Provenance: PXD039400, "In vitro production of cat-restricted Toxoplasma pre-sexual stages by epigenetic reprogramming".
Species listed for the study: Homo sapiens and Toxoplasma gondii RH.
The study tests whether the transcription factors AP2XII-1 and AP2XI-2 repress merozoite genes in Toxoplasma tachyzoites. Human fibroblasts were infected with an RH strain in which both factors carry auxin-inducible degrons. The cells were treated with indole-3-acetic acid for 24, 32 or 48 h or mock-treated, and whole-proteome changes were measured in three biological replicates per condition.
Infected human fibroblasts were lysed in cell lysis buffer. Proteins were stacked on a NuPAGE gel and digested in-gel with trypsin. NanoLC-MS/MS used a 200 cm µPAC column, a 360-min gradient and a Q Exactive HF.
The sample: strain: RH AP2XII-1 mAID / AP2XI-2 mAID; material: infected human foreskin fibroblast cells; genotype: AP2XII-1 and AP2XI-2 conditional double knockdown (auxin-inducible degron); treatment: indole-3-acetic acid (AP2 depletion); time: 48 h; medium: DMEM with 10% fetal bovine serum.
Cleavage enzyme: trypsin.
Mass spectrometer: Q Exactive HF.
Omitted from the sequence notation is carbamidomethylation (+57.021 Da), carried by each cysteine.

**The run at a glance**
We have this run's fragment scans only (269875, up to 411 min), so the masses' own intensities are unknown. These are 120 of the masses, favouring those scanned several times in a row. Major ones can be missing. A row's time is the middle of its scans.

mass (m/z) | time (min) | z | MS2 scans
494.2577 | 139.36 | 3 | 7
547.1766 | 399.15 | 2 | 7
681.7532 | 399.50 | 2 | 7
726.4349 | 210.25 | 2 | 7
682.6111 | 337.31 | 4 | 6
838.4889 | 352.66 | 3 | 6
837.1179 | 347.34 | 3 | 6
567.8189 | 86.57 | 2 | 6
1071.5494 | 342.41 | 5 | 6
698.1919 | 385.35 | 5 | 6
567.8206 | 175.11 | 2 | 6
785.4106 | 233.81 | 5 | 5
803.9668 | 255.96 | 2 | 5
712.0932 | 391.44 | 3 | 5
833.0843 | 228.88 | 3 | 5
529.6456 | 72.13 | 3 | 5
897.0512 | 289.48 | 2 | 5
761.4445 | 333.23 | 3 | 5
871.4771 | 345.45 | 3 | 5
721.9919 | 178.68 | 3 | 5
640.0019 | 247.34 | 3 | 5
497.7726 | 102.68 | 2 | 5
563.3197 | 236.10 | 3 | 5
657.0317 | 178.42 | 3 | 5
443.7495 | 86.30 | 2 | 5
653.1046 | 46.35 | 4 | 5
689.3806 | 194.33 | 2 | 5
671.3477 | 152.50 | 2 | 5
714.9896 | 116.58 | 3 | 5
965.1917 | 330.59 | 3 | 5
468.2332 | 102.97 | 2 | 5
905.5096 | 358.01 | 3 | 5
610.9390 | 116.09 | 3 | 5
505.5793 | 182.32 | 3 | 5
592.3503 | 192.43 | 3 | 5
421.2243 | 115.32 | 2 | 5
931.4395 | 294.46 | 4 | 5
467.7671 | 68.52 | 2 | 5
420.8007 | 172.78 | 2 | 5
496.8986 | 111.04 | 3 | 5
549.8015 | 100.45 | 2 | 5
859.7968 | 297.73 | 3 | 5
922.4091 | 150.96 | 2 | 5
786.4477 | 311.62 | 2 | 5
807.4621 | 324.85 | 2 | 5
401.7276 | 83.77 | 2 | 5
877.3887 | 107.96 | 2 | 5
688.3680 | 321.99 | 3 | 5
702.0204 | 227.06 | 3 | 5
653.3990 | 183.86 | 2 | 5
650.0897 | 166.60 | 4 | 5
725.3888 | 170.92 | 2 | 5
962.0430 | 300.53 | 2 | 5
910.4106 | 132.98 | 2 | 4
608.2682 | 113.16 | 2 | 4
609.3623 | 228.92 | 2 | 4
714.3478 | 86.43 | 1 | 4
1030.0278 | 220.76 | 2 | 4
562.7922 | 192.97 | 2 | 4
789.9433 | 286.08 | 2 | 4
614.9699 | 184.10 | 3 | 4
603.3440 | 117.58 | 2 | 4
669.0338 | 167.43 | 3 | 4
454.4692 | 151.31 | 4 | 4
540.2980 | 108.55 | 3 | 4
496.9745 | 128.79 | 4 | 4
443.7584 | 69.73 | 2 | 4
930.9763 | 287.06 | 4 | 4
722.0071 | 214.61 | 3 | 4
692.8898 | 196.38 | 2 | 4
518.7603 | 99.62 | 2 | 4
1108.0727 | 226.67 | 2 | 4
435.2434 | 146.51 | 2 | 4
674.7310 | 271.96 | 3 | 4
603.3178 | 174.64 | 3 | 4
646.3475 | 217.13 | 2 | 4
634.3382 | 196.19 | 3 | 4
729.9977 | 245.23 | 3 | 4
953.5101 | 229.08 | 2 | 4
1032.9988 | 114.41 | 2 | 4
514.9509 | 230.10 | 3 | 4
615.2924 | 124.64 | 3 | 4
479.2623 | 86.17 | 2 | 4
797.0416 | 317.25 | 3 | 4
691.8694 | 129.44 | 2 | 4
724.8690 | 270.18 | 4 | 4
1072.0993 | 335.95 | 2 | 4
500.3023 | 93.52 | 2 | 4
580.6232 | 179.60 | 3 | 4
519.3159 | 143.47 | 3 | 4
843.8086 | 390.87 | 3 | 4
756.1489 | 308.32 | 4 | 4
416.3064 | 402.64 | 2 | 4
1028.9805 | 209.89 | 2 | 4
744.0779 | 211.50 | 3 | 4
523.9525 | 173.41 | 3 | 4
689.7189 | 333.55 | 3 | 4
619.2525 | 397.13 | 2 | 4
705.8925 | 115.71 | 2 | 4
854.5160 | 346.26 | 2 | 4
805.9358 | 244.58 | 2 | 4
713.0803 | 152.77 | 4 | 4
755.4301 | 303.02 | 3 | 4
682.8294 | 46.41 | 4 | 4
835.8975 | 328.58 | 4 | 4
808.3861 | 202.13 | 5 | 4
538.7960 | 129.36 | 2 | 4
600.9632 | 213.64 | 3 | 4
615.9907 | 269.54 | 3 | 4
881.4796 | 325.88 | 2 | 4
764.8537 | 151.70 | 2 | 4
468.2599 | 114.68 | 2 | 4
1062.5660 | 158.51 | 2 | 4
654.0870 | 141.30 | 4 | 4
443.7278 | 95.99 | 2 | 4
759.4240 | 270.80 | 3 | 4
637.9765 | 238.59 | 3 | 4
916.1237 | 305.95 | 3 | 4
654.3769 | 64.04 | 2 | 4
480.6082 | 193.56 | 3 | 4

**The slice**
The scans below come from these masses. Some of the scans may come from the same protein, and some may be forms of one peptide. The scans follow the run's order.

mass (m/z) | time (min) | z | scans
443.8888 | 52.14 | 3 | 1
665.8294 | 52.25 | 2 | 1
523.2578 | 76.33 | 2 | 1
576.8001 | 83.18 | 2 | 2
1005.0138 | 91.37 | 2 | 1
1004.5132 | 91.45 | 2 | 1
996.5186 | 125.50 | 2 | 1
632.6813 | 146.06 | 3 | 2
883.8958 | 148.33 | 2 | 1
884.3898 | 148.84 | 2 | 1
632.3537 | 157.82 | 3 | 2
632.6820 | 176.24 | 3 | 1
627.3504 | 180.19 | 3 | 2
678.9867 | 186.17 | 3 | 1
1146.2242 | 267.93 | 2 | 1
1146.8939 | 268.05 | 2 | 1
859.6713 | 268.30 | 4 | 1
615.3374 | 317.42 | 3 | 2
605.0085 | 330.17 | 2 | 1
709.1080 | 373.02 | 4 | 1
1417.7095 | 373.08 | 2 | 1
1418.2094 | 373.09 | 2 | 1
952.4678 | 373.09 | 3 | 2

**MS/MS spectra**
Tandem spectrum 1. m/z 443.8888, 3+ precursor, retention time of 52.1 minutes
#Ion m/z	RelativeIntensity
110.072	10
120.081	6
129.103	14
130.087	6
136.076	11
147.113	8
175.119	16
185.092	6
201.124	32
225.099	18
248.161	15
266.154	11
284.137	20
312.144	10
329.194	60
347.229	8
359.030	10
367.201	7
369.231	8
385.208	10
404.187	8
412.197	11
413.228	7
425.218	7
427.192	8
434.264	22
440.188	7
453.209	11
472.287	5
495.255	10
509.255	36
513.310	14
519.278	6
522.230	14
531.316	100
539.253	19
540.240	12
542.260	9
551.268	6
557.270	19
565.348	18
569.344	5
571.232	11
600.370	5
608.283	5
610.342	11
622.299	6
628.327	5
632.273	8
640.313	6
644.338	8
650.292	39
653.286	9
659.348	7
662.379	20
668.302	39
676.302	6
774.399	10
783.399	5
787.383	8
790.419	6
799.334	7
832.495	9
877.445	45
Top hit: DLSHSQMPSVTK
Assignment confidence: 99%
Other contenders: none close
Assignments:
y1 147.113
y2 248.161
y3 347.229
y4 434.264
y5 531.316
y7 790.419
y8 877.445
y10²⁺ 551.268
b4 453.209
b5 540.240
b6 668.302
b7 799.334
y1-H2O 129.103
y1-NH3 130.087
y5-H2O 513.310
y6-H2O 644.338
y10-H2O²⁺ 542.260
b5-H2O 522.230
b6-H2O 650.292
b8-NH3²⁺ 440.188
a2 201.124
a4 425.218
internal PS 185.092
internal SH 225.099
internal PSVT 385.208
imm. H 110.072

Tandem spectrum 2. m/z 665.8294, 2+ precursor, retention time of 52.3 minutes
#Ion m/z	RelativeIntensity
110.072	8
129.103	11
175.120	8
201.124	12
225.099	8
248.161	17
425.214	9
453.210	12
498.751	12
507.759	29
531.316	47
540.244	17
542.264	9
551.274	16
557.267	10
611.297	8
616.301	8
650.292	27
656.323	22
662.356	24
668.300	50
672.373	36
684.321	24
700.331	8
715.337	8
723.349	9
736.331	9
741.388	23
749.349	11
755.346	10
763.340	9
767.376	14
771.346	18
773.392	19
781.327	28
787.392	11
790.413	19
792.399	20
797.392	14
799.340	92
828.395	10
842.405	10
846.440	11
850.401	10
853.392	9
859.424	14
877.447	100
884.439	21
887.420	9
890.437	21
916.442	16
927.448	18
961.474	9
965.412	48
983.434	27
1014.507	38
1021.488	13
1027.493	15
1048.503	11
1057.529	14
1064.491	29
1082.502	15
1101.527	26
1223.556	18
Top hit: DLSHSQMPSVTK via the M+1 peak
Assignment confidence: 99%
Other contenders: none close
Assignments:
y2 248.161
y5 531.316
y6 662.356
y7 790.413
y8 877.447
y9 1014.507
y9²⁺ 507.759
y10²⁺ 551.274
b4 453.210
b5 540.244
b6 668.300
b7 799.340
b9 983.434
b10 1082.502
y1-H2O 129.103
y7-NH3 773.392
y9-H2O²⁺ 498.751
y10-H2O²⁺ 542.264
b6-H2O 650.292
b7-H2O 781.327
b9-H2O 965.412
b10-H2O 1064.491
a2 201.124
a4 425.214
a7 771.346
precursor-H2O²⁺ 656.323
internal SH 225.099
imm. H 110.072

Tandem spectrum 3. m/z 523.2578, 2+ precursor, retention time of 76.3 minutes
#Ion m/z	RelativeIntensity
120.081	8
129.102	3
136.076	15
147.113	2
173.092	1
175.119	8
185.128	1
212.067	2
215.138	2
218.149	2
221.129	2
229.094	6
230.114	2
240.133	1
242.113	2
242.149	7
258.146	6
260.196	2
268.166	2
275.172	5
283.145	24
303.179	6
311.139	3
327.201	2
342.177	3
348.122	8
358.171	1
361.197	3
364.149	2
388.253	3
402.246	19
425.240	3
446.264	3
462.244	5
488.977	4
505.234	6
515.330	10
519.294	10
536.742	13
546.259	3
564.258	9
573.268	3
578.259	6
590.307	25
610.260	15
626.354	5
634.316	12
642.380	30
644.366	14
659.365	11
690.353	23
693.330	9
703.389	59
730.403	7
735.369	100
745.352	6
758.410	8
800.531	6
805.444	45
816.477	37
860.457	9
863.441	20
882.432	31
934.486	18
Top hit: YFTDMIQK
Assignment confidence: 99%
Other contenders: none close
Assignments:
y1 147.113
y2 275.172
y3 388.253
y4 519.294
y5 634.316
y6 735.369
y7 882.432
b2 311.139
y1-H2O 129.102
y2-NH3 258.146
a2 283.145
internal TDM 348.122
internal FTD 364.149
imm. F 120.081
imm. Y 136.076

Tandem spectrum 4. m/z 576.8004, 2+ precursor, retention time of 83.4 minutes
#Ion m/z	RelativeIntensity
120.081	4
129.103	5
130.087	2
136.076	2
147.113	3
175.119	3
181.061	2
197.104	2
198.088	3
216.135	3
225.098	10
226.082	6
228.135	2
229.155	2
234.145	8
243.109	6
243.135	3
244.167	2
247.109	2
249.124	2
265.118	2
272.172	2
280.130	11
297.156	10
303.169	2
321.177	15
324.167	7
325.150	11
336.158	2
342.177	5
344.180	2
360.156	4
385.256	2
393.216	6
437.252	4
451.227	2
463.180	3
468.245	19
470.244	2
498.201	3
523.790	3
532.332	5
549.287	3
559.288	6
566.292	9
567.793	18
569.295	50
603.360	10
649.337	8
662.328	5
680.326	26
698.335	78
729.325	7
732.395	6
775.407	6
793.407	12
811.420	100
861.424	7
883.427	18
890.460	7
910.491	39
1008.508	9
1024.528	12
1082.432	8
Top hit: QNVLETFSSK
Assignment confidence: 99%
Other contenders: none close
Assignments:
y1 147.113
y2 234.145
y3 321.177
y4 468.245
y5 569.295
y6 698.335
y7 811.420
y8 910.491
y9 1024.528
b2 243.109
b3 342.177
y1-H2O 129.103
y1-NH3 130.087
y2-H2O 216.135
y3-H2O 303.169
y6-H2O 680.326
y7-H2O 793.407
b2-H2O 225.098
b2-NH3 226.082
b3-H2O 324.167
b3-NH3 325.150
b4-H2O 437.252
b5-H2O 566.292
precursor-H2O²⁺ 567.793
internal LE 243.135
internal TF 249.124
internal TFS 336.158
internal LET 344.180
imm. F 120.081

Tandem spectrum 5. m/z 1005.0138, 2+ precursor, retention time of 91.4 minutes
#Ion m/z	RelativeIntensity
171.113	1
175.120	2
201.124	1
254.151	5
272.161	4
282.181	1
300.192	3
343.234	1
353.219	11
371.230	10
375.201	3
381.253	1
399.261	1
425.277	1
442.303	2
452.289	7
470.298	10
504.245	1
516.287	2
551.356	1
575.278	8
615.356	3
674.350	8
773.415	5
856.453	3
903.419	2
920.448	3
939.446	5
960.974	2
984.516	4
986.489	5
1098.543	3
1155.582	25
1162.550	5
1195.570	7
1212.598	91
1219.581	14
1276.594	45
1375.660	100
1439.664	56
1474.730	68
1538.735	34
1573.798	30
Top hit: AVTVVVYGGNQM[+15.9949]VVAEAER via the M+1 peak
Assignment confidence: 99%
Other contenders: none close
Assignments:
y1 175.120
y3 375.201
y4 504.245
y5 575.278
y6 674.350
y7 773.415
y8 920.448
y10 1162.550
y11 1219.581
y12 1276.594
y13 1439.664
y14 1538.735
b2 171.113
b3 272.161
b4 371.230
b5 470.298
y8-CH4SO 856.453
y8-NH3 903.419
y9-CH4SO 984.516
y11-CH4SO 1155.582
y12-CH4SO 1212.598
y13-CH4SO 1375.660
y14-CH4SO 1474.730
y15-CH4SO 1573.798
b3-H2O 254.151
b4-H2O 353.219
b5-H2O 452.289
b6-H2O 551.356
a4 343.234
a5 442.303
internal VTV-H2O 282.181
internal VTV 300.192
internal VTVV 399.261

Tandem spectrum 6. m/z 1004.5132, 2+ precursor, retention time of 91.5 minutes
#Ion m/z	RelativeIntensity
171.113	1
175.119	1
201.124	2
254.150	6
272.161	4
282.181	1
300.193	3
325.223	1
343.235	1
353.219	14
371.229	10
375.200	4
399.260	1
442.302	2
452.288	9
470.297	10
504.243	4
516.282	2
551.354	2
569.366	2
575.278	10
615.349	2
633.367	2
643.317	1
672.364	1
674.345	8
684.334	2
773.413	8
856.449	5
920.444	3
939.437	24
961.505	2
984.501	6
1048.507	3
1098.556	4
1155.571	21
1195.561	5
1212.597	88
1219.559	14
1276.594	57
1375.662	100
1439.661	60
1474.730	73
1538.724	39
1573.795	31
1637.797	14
Top hit: AVTVVVYGGNQM[+15.9949]VVAEAER
Assignment confidence: 99%
Other contenders: none close
Assignments:
y1 175.119
y3 375.200
y4 504.243
y5 575.278
y6 674.345
y7 773.413
y8 920.444
y9 1048.507
y12 1276.594
y13 1439.661
y14 1538.724
y15 1637.797
b2 171.113
b3 272.161
b4 371.229
b5 470.297
b6 569.366
y8-CH4SO 856.449
y10-CH4SO 1098.556
y11-CH4SO 1155.571
y12-CH4SO 1212.597
y13-CH4SO 1375.662
y14-CH4SO 1474.730
y15-CH4SO 1573.795
b3-H2O 254.150
b4-H2O 353.219
b5-H2O 452.288
b6-H2O 551.354
a4 343.235
a5 442.302
internal VT 201.124
internal VTV-H2O 282.181
internal VTV 300.193
internal VTVV 399.260

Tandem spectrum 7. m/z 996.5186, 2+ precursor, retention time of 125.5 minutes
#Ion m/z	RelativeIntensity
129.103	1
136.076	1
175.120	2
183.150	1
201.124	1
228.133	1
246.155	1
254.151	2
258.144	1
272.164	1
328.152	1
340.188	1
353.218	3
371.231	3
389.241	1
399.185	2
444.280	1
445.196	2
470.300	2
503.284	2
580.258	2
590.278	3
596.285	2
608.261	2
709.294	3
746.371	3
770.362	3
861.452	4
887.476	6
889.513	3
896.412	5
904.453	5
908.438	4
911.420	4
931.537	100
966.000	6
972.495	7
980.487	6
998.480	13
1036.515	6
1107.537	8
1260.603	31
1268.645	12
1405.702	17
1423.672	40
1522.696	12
Compared with scan 6, the neutral mass is about 15.99 Da lighter. The peaks in common include scan 6's b3, b4, b5 and y1. Moved by the same mass: scan 6's y8 to 904.453, y12 to 1260.603, y13 to 1423.672.
Top hit: AVTVVVYGGNQMVVAEAER
Assignment confidence: 90%
Other contenders: none close
Assignments:
y1 175.120
y8 904.453
y12 1260.603
y13 1423.672
b3 272.164
b4 371.231
b5 470.300
b3-H2O 254.151
b4-H2O 353.218
imm. Y 136.076

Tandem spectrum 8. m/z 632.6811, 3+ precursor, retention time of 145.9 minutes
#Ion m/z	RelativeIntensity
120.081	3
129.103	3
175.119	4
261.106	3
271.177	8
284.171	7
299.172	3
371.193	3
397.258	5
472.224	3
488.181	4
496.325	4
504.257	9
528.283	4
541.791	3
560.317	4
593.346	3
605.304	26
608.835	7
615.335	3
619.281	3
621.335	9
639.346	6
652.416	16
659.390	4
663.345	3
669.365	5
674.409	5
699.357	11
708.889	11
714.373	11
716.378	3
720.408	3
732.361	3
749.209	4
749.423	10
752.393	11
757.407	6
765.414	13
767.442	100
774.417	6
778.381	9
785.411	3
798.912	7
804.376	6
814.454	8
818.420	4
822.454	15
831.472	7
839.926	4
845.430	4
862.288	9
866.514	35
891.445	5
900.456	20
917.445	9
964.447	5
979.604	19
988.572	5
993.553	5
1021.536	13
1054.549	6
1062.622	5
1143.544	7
Top hit: AGGLLEQTM[+15.9949]LVN[+0.9840]GVVLHK
Assignment confidence: 99%
Other contenders: none close
Assignments:
y2 284.171
y3 397.258
y4 496.325
y6 652.416
y7 767.442
y8 866.514
y9 979.604
b4 299.172
b7 669.365
b9 917.445
y1-H2O 129.103
b8-H2O 752.393
a4 271.177
internal LEQ 371.193

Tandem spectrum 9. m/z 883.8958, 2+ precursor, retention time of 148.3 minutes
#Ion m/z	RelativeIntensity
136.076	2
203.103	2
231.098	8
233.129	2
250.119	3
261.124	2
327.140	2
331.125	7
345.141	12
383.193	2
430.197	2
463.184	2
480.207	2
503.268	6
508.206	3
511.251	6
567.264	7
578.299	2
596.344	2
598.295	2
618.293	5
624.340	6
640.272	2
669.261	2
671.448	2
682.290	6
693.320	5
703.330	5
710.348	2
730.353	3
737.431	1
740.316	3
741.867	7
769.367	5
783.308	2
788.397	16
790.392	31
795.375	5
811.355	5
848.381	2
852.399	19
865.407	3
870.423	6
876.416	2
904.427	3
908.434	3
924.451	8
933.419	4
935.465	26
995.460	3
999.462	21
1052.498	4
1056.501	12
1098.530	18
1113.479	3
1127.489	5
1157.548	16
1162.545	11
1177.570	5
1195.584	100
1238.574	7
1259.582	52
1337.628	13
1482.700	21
Top hit: TENYPYFGLDCM[+15.9949]LK
Assignment confidence: 99%
Other contenders: none close
Assignments:
y4 567.264
y5 682.290
y6 795.375
y7 852.399
y8 999.462
y10 1259.582
b2 231.098
b3 345.141
b4 508.206
y4-CH4SO 503.268
y5-CH4SO 618.293
y7-CH4SO 788.397
y8-CH4SO 935.465
y9-CH4SO 1098.530
y10-CH4SO 1195.584
a2 203.103
a4 480.207
internal PYFGL 578.299
internal PYFGLD 693.320
imm. Y 136.076

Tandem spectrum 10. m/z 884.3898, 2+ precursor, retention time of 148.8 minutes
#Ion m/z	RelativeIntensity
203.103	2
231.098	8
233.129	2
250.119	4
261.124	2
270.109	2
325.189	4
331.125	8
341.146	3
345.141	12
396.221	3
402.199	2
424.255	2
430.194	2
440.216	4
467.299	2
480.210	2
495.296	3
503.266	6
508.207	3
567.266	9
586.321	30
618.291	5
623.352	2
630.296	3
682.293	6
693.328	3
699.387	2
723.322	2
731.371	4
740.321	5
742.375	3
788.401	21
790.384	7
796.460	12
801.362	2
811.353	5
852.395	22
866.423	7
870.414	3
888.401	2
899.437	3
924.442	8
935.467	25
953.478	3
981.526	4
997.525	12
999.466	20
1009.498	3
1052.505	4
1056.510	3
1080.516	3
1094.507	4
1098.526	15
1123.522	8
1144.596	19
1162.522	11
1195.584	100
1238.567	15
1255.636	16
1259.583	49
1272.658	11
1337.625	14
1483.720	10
Top hit: TENYPYFGLDCM[+15.9949]LK via the M+1 peak
Assignment confidence: 99%
Other contenders: none close
Assignments:
y4 567.266
y5 682.293
y7 852.395
y8 999.466
y9 1162.522
y10 1259.583
y10²⁺ 630.296
b2 231.098
b3 345.141
b4 508.207
y4-CH4SO 503.266
y5-CH4SO 618.291
y7-CH4SO 788.401
y8-CH4SO 935.467
y9-CH4SO 1098.526
y10-CH4SO 1195.584
a2 203.103
a4 480.210
internal PYFGLD 693.328

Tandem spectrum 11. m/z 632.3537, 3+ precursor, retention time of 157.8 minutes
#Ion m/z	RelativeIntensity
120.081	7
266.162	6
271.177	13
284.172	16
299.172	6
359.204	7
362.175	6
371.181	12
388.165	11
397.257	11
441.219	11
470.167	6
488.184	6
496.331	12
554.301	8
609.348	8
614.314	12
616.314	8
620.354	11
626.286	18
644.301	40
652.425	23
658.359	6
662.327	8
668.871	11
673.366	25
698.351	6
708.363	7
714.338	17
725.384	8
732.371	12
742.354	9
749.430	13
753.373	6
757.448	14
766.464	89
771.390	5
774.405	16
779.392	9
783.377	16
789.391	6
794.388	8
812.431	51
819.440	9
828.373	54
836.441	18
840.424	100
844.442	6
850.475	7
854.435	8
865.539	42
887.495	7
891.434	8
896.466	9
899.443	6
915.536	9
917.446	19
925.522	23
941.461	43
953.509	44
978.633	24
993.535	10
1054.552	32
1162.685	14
Relative to scan 8, the neutral mass is about 0.98 Da lighter. Shared peaks include that scan's b4, b9, y2, y3, y4 and y6. Shifted by that mass: that scan's y7 to 766.464, y8 to 865.539, y9 to 978.633.
Top hit: AGGLLEQTM[+15.9949]LVNGVVLHK
Assignment confidence: 90%
Other contenders: none close
Assignments:
y2 284.172
y3 397.257
y4 496.331
y6 652.425
y7 766.464
y8 865.539
y9 978.633
b4 299.172
b9 917.446
y2-H2O 266.162
y7-NH3 749.430
y12-H2O²⁺ 668.871
b8-NH3 753.373
b9-H2O 899.443
a4 271.177
internal TM[+15.9949]L 362.175
Another precursor seems to contribute: VDREGSPVLLNCLMYK, charge 3, m/z 631.99; its peaks: y3 441.219, y4 554.301, b6 644.301, y5 714.338, b8 840.424, y7 941.461, b9 953.509, y8 1054.552

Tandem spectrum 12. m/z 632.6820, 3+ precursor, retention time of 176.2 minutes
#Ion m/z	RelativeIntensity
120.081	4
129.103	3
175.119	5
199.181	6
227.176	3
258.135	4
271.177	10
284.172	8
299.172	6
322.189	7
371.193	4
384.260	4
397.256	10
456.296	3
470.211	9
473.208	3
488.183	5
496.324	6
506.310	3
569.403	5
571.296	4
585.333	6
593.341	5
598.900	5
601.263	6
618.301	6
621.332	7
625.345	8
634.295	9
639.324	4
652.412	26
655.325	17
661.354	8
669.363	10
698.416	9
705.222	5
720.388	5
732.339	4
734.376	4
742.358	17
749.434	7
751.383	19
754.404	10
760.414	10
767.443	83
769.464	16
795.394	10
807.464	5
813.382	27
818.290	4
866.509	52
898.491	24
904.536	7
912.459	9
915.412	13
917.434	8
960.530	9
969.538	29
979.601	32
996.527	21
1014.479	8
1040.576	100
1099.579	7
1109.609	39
The same precursor as scan 8, but 30 min later. Shared peaks include that scan's b9, y2, y3, y4, y6, y7, y8 and y9.
Top hit: AGGLLEQTM[+15.9949]LVN[+0.9840]GVVLHK
Assignment confidence: 99%
Other contenders: none close
Assignments:
y2 284.172
y3 397.256
y4 496.324
y6 652.412
y7 767.443
y8 866.509
y9 979.601
b4 299.172
b7 669.363
b9 917.434
y1-H2O 129.103
y10-NH3 1109.609
y13-NH3²⁺ 734.376
a4 271.177
internal LEQ 371.193

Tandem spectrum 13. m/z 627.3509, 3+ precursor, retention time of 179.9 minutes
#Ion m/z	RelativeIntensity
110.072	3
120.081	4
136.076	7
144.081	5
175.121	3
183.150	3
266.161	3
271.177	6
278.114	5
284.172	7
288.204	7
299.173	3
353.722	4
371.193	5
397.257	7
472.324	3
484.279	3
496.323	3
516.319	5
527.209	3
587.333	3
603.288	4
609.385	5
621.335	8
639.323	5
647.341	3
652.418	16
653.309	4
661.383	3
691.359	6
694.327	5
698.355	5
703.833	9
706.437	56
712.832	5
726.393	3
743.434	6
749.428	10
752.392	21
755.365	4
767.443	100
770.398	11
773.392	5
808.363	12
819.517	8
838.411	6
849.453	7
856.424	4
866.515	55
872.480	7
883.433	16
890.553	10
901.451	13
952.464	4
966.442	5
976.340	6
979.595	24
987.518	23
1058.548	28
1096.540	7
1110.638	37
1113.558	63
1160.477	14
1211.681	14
Compared with scan 8, this peptide measures about 15.99 Da lighter. Recurring here: that scan's b4, y2, y3, y4, y6, y7, y8 and y9. Moved by the same mass: scan 8's b9 to 901.451.
Top hit: AGGLLEQTMLVN[+0.9840]GVVLHK
Assignment confidence: 99%
Other contenders: none close
Assignments:
y2 284.172
y3 397.257
y4 496.323
y6 652.418
y7 767.443
y8 866.515
y9 979.595
y10 1110.638
y11 1211.681
b4 299.173
b8 770.398
b9 901.451
y2-H2O 266.161
y13-NH3²⁺ 726.393
b8-H2O 752.392
b9-H2O 883.433
a4 271.177
precursor-H2O³⁺ 621.335
internal LEQ 371.193
internal LLEQ 484.279
imm. H 110.072

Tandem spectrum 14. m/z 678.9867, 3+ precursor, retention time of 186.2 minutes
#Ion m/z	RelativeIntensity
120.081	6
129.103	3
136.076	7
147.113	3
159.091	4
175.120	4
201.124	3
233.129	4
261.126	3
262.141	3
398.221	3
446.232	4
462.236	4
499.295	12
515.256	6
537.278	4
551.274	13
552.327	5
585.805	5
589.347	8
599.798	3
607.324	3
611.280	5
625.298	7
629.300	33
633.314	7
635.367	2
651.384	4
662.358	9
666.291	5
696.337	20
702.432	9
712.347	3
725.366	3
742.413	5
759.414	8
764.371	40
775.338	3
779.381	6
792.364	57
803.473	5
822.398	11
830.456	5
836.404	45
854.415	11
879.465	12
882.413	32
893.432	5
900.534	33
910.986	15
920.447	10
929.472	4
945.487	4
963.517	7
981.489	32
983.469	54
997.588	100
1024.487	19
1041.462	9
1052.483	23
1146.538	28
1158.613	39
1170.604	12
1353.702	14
Top hit: QRTENYPYFGLDCMLK
Assignment confidence: 99%
Other contenders: none close
Assignments:
y1 147.113
y4 551.274
y5 666.291
y6 779.381
y7 836.404
y8 983.469
y9 1146.538
b4 515.256
b5 629.300
b6 792.364
b8 1052.483
y1-H2O 129.103
b6-NH3 775.338
a6 764.371
a8 1024.487
imm. F 120.081
imm. Y 136.076

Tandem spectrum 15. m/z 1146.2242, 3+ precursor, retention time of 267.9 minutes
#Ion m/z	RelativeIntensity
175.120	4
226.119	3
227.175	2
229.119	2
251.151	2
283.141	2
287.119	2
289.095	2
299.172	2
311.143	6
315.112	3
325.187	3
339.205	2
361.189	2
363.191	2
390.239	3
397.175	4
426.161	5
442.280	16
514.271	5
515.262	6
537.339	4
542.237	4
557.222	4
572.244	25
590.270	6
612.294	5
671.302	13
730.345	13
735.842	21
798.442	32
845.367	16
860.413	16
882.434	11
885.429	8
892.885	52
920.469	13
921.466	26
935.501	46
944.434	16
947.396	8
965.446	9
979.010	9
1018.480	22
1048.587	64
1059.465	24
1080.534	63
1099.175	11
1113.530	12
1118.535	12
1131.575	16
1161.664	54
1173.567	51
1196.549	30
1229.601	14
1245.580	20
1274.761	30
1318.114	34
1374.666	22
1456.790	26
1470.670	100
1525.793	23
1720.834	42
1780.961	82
Top hit: EAGANFVICQ[+0.9840]WGFDDEANHLLLHENIPAVR
Assignment confidence: 85%
Other contenders: none close
Assignments:
y1 175.120
y4 442.280
y7 798.442
y8 935.501
y9 1048.587
y10 1161.664
y11 1274.761
y19²⁺ 1080.534
y20²⁺ 1173.567
y22²⁺ 1318.114
y23²⁺ 1374.666
y21-NH3²⁺ 1229.601
b5-NH3 426.161
b6-H2O 572.244
b7-H2O 671.302
b9-H2O 944.434
internal LL 227.175
internal HL 251.151
internal NIP 325.187

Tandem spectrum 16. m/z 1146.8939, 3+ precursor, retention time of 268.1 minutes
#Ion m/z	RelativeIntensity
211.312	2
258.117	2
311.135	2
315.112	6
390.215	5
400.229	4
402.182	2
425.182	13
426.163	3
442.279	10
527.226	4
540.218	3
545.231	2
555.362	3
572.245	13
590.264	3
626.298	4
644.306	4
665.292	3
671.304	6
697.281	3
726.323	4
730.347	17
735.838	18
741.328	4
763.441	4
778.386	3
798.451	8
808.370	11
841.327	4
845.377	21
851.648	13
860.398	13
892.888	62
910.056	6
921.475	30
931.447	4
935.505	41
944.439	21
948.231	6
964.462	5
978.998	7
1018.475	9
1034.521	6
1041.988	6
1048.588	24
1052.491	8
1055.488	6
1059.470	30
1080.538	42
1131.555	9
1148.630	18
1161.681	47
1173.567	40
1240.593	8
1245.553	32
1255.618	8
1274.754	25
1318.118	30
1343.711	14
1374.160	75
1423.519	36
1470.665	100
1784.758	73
Top hit: EAGANFVICQWGFDDEANHLLLHENIPAVR via the M+3 peak
Assignment confidence: 80%
Other contenders: EAGANFVICQ[+0.9840]WGFDDEANHLLLHENIPAVR via the M+2 peak, probability 5%
A deamidated peptide is hard to tell from a heavier isotope of the unmodified one.
Assignments (best match):
y4 442.279
y5 555.362
y7 798.451
y8 935.505
y9 1048.588
y10 1161.681
y11 1274.754
y13²⁺ 763.441
y19²⁺ 1080.538
y20²⁺ 1173.567
y23²⁺ 1374.160
b6 590.264
b4-H2O 311.135
b5-H2O 425.182
b5-NH3 426.163
b6-H2O 572.245
b7-H2O 671.304
b9-H2O 944.439
internal ICQ 402.182

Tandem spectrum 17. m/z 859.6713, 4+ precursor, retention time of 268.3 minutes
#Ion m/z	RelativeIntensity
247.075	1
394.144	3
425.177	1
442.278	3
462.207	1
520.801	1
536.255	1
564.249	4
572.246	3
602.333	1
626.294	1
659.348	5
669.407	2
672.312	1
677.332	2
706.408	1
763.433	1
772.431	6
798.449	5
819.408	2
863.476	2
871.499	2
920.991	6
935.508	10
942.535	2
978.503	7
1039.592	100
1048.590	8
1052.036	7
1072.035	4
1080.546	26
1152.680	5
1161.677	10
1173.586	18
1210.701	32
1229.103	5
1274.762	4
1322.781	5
Against scan 15, this peptide measures about 0.99 Da lighter. Shared peaks include scan 15's y4, y7, y8, y9, y10, y11, y19²⁺ and y20²⁺.
Top hit: EAGANFVICQWGFDDEANHLLLHENIPAVR
Assignment confidence: 99%
Other contenders: none close
Assignments:
y4 442.278
y6 669.407
y7 798.449
y8 935.508
y9 1048.590
y10 1161.677
y11 1274.762
y12²⁺ 706.408
y13²⁺ 763.433
y15²⁺ 863.476
y16²⁺ 920.991
y17²⁺ 978.503
y18²⁺ 1052.036
y19²⁺ 1080.546
y20²⁺ 1173.586
y19-NH3²⁺ 1072.035
y21-NH3²⁺ 1229.103
b5-H2O 425.177
b6-H2O 572.246

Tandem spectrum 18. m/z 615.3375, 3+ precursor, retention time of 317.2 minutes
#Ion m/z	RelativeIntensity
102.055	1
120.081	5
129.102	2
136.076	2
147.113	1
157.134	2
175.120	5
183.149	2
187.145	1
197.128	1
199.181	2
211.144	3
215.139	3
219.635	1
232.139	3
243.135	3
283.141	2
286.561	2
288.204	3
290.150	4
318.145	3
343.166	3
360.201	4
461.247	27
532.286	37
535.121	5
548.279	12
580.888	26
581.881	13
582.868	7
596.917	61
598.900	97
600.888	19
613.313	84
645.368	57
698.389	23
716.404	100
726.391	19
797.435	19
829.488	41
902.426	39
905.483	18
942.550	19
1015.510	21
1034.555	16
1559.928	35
Top hit: W[+31.9898]VGGVELELIALATQGR
Assignment confidence: 85%
Other contenders: none close
Assignments:
y1 175.120
y2 232.139
y3 360.201
y4 461.247
y5 532.286
y6 645.368
y7 716.404
y8 829.488
b2 318.145
b8 902.426
b9 1015.510
y7-H2O 698.389
a2 290.150
internal EL-CO 215.139
internal EL 243.135
imm. E 102.055

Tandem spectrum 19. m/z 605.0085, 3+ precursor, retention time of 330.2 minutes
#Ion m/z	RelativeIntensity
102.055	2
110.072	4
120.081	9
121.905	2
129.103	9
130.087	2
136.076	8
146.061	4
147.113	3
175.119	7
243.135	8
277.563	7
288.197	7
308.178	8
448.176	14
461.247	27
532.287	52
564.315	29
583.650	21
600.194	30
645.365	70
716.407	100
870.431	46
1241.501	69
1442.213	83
Top hit: WVGGVELELIALATQGR via the M+1 peak
Assignment confidence: 90%
Other contenders: none close
Assignments:
y1 175.119
y4 461.247
y5 532.287
y6 645.365
y7 716.407
b8 870.431
internal EL 243.135
imm. E 102.055

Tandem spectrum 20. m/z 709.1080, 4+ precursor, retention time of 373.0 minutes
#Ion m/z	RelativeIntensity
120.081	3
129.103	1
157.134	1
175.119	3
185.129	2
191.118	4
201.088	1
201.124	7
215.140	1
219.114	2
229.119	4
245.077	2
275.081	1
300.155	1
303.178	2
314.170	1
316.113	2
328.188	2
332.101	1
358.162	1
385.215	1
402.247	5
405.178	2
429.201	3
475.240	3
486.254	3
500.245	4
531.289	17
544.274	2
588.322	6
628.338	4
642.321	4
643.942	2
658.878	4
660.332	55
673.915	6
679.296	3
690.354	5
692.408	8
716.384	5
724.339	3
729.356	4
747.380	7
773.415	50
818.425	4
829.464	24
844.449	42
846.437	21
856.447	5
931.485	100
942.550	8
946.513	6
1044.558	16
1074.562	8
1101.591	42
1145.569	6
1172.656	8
Top hit: AFADALTGVVEALAENCGLSAIEEVQR
Assignment confidence: 99%
Other contenders: none close
Assignments:
y1 175.119
y2 303.178
y3 402.247
y4 531.289
y5 660.332
y6 773.415
y7 844.449
y8 931.485
y9 1044.558
y10 1101.591
b2 219.114
b4 405.178
b7 690.354
b9 846.437
y3-NH3 385.215
y5-H2O 642.321
b8-H2O 729.356
a2 191.118
internal AL-CO 157.134
internal AL 185.129
internal EA 201.088
internal LS 201.124
internal LT 215.140
internal VE 229.119
internal NC 275.081
internal DAL 300.155
internal EAL 314.170
internal VVE 328.188
internal NCG 332.101
internal EEV 358.162
imm. F 120.081

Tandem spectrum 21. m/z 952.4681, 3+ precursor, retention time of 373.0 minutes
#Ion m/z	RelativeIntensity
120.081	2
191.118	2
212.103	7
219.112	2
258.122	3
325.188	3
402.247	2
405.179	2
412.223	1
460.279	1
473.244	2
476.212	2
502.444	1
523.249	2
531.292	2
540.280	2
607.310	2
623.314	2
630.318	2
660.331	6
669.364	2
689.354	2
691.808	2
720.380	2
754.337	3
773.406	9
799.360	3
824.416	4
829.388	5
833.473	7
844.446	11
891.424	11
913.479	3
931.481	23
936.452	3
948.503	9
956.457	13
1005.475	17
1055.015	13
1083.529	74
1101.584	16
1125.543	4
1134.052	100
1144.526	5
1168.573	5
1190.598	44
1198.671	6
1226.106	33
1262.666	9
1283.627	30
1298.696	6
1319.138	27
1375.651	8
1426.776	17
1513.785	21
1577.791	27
Against scan 20, the neutral mass is about 21.98 Da heavier. The peaks in common include scan 20's b4, y3, y4, y5, y6, y7, y8 and y10.
Top hit: AFADALTGVVEALAENCGLSAIEEVQR + a sodium ion in place of a proton (+21.982 Da) (site open)
Assignment confidence: 90%
Other contenders: none close
Assignments:
y3 402.247
y4 531.292
y5 660.331
y6 773.406
y7 844.446
y8 931.481
y10 1101.584
y12 1375.651
y14²⁺ 799.360
y16²⁺ 891.424
y18²⁺ 1005.475
y19²⁺ 1055.015
y20²⁺ 1083.529
y21²⁺ 1134.052
y22²⁺ 1190.598
y23²⁺ 1226.106
y24²⁺ 1283.627
y25²⁺ 1319.138
b2 219.112
b4 405.179
b5 476.212
y8-H2O 913.479
y21-NH3²⁺ 1125.543
a2 191.118
imm. F 120.081

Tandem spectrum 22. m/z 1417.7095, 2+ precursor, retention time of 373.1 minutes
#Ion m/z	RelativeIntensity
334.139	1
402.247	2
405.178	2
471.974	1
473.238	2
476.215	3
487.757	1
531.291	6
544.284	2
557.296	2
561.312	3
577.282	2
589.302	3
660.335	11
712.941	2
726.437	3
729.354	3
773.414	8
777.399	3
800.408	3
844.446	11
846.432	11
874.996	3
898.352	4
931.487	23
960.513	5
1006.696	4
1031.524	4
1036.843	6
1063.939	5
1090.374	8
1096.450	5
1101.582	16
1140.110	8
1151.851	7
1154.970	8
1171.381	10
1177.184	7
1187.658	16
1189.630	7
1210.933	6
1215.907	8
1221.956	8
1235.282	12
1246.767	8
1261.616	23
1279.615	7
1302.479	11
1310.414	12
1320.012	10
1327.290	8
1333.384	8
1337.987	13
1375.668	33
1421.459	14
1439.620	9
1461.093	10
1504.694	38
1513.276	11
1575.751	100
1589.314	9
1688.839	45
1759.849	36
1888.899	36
Top hit: AFADALTGVVEALAENCGLSAIEEVQR via the M+1 peak
Assignment confidence: 99%
Other contenders: none close
Assignments:
y3 402.247
y4 531.291
y5 660.335
y6 773.414
y7 844.446
y8 931.487
y10 1101.582
y11 1261.616
y12 1375.668
y13 1504.694
y14 1575.751
y15 1688.839
y16 1759.849
y17 1888.899
b4 405.178
b5 476.215
b6 589.302
b9 846.432
b8-H2O 729.354
internal FAD 334.139

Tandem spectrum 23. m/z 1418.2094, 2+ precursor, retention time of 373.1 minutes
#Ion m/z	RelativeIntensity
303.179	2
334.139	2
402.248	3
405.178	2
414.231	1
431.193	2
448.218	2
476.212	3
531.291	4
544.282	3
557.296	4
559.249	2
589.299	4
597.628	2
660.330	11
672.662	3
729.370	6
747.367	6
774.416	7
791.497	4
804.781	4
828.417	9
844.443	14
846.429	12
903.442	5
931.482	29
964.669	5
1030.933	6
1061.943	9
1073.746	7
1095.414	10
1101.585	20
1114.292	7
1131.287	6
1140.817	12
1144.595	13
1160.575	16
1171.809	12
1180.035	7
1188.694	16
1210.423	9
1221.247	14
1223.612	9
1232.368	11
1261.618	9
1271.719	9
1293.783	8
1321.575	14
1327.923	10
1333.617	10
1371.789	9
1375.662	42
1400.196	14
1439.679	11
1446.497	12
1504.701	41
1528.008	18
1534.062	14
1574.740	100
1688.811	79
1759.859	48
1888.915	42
Top hit: AFADALTGVVEALAENCGLSAIEEVQR via the M+2 peak
Assignment confidence: 99%
Other contenders: none close
Assignments:
y2 303.179
y3 402.248
y4 531.291
y5 660.330
y7 844.443
y8 931.482
y10 1101.585
y11 1261.618
y12 1375.662
y13 1504.701
y15 1688.811
y16 1759.859
y17 1888.915
b4 405.178
b5 476.212
b6 589.299
b8 747.367
b9 846.429
b9-H2O 828.417
a5 448.218
internal FAD 334.139

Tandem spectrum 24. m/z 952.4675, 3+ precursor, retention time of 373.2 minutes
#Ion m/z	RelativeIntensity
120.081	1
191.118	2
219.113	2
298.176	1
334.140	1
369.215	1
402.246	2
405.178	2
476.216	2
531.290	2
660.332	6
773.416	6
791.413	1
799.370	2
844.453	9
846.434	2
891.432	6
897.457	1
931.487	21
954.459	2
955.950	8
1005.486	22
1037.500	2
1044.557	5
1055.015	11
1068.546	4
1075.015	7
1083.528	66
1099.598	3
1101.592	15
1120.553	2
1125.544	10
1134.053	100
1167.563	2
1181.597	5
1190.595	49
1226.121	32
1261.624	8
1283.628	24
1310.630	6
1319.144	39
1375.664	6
Same precursor as scan 21 and at about the same time. Recurring here: scan 21's y18²⁺, y19²⁺, y20²⁺, y21²⁺, y22²⁺, y23²⁺, y24²⁺ and y25²⁺.
Top hit: AFADALTGVVEALAENCGLSAIEEVQR plus a sodium ion in place of a proton (+21.982 Da), site not determined
Assignment confidence: 90%
Other contenders: none close
Assignments:
y3 402.246
y4 531.290
y5 660.332
y6 773.416
y7 844.453
y8 931.487
y10 1101.592
y11 1261.624
y12 1375.664
y14²⁺ 799.370
y16²⁺ 891.432
y17²⁺ 955.950
y18²⁺ 1005.486
y19²⁺ 1055.015
y20²⁺ 1083.528
y21²⁺ 1134.053
y22²⁺ 1190.595
y23²⁺ 1226.121
y24²⁺ 1283.628
y25²⁺ 1319.144
b2 219.113
b4 405.178
b5 476.216
b9 846.434
y20-NH3²⁺ 1075.015
y21-NH3²⁺ 1125.544
y22-H2O²⁺ 1181.597
y25-NH3²⁺ 1310.630
a2 191.118
internal FAD 334.140
imm. F 120.081

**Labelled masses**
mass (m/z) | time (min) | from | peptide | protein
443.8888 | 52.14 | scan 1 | DLSHSQMPSVTK | T-complex protein 1 subunit epsilon (B9PUM9)
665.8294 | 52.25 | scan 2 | DLSHSQMPSVTK via the M+1 peak | T-complex protein 1 subunit epsilon (B9PUM9)
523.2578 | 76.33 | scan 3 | YFTDMIQK | T-complex protein 1 subunit epsilon (B9PUM9)
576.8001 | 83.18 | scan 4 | QNVLETFSSK | T-complex protein 1 subunit epsilon (B9PUM9)
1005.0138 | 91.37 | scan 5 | AVTVVVYGGNQM[+15.9949]VVAEAER via the M+1 peak | T-complex protein 1 subunit epsilon (B9PUM9)
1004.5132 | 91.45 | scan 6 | AVTVVVYGGNQM[+15.9949]VVAEAER | T-complex protein 1 subunit epsilon (B9PUM9)
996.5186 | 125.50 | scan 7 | AVTVVVYGGNQMVVAEAER | T-complex protein 1 subunit epsilon (B9PUM9)
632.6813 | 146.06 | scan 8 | AGGLLEQTM[+15.9949]LVN[+0.9840]GVVLHK | T-complex protein 1 subunit epsilon (B9PUM9)
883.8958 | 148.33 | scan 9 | TENYPYFGLDCM[+15.9949]LK | T-complex protein 1 subunit epsilon (B9PUM9)
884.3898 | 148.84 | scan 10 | TENYPYFGLDCM[+15.9949]LK via the M+1 peak | T-complex protein 1 subunit epsilon (B9PUM9)
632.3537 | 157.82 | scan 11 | AGGLLEQTM[+15.9949]LVNGVVLHK | T-complex protein 1 subunit epsilon (B9PUM9)
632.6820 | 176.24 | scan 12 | AGGLLEQTM[+15.9949]LVN[+0.9840]GVVLHK | T-complex protein 1 subunit epsilon (B9PUM9)
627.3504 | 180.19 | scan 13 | AGGLLEQTMLVN[+0.9840]GVVLHK | T-complex protein 1 subunit epsilon (B9PUM9)
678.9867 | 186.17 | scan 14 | QRTENYPYFGLDCMLK | T-complex protein 1 subunit epsilon (B9PUM9)
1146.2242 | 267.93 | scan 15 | EAGANFVICQ[+0.9840]WGFDDEANHLLLHENIPAVR | T-complex protein 1 subunit epsilon (B9PUM9)
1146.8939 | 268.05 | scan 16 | EAGANFVICQWGFDDEANHLLLHENIPAVR via the M+3 peak (uncertain) | T-complex protein 1 subunit epsilon (B9PUM9)
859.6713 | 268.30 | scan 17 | EAGANFVICQWGFDDEANHLLLHENIPAVR | T-complex protein 1 subunit epsilon (B9PUM9)
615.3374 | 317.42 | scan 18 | W[+31.9898]VGGVELELIALATQGR | T-complex protein 1 subunit epsilon (B9PUM9)
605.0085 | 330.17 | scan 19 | WVGGVELELIALATQGR via the M+1 peak | T-complex protein 1 subunit epsilon (B9PUM9)
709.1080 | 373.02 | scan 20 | AFADALTGVVEALAENCGLSAIEEVQR | T-complex protein 1 subunit epsilon (B9PUM9)
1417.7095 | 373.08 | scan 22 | AFADALTGVVEALAENCGLSAIEEVQR via the M+1 peak | T-complex protein 1 subunit epsilon (B9PUM9)
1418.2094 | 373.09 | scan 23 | AFADALTGVVEALAENCGLSAIEEVQR via the M+2 peak | T-complex protein 1 subunit epsilon (B9PUM9)
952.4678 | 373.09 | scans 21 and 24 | AFADALTGVVEALAENCGLSAIEEVQR and a sodium ion in place of a proton (+21.982 Da), position not fixed by the fragments | T-complex protein 1 subunit epsilon (B9PUM9)

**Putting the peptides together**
- Scans 1, 2, 3, 4, 5, 6, 7, 8, 9, 10, 11, 12, 13, 14, 15, 16, 17, 18, 19, 20, 21, 22, 23 and 24: 10 peptides of T-complex protein 1 subunit epsilon (BN1205_047080, B9PUM9, Toxoplasma gondii). These scans cover residues 211-240, 280-287, 290-336, 378-396, 446-472, 477-492 and 500-509 of its 536 residues.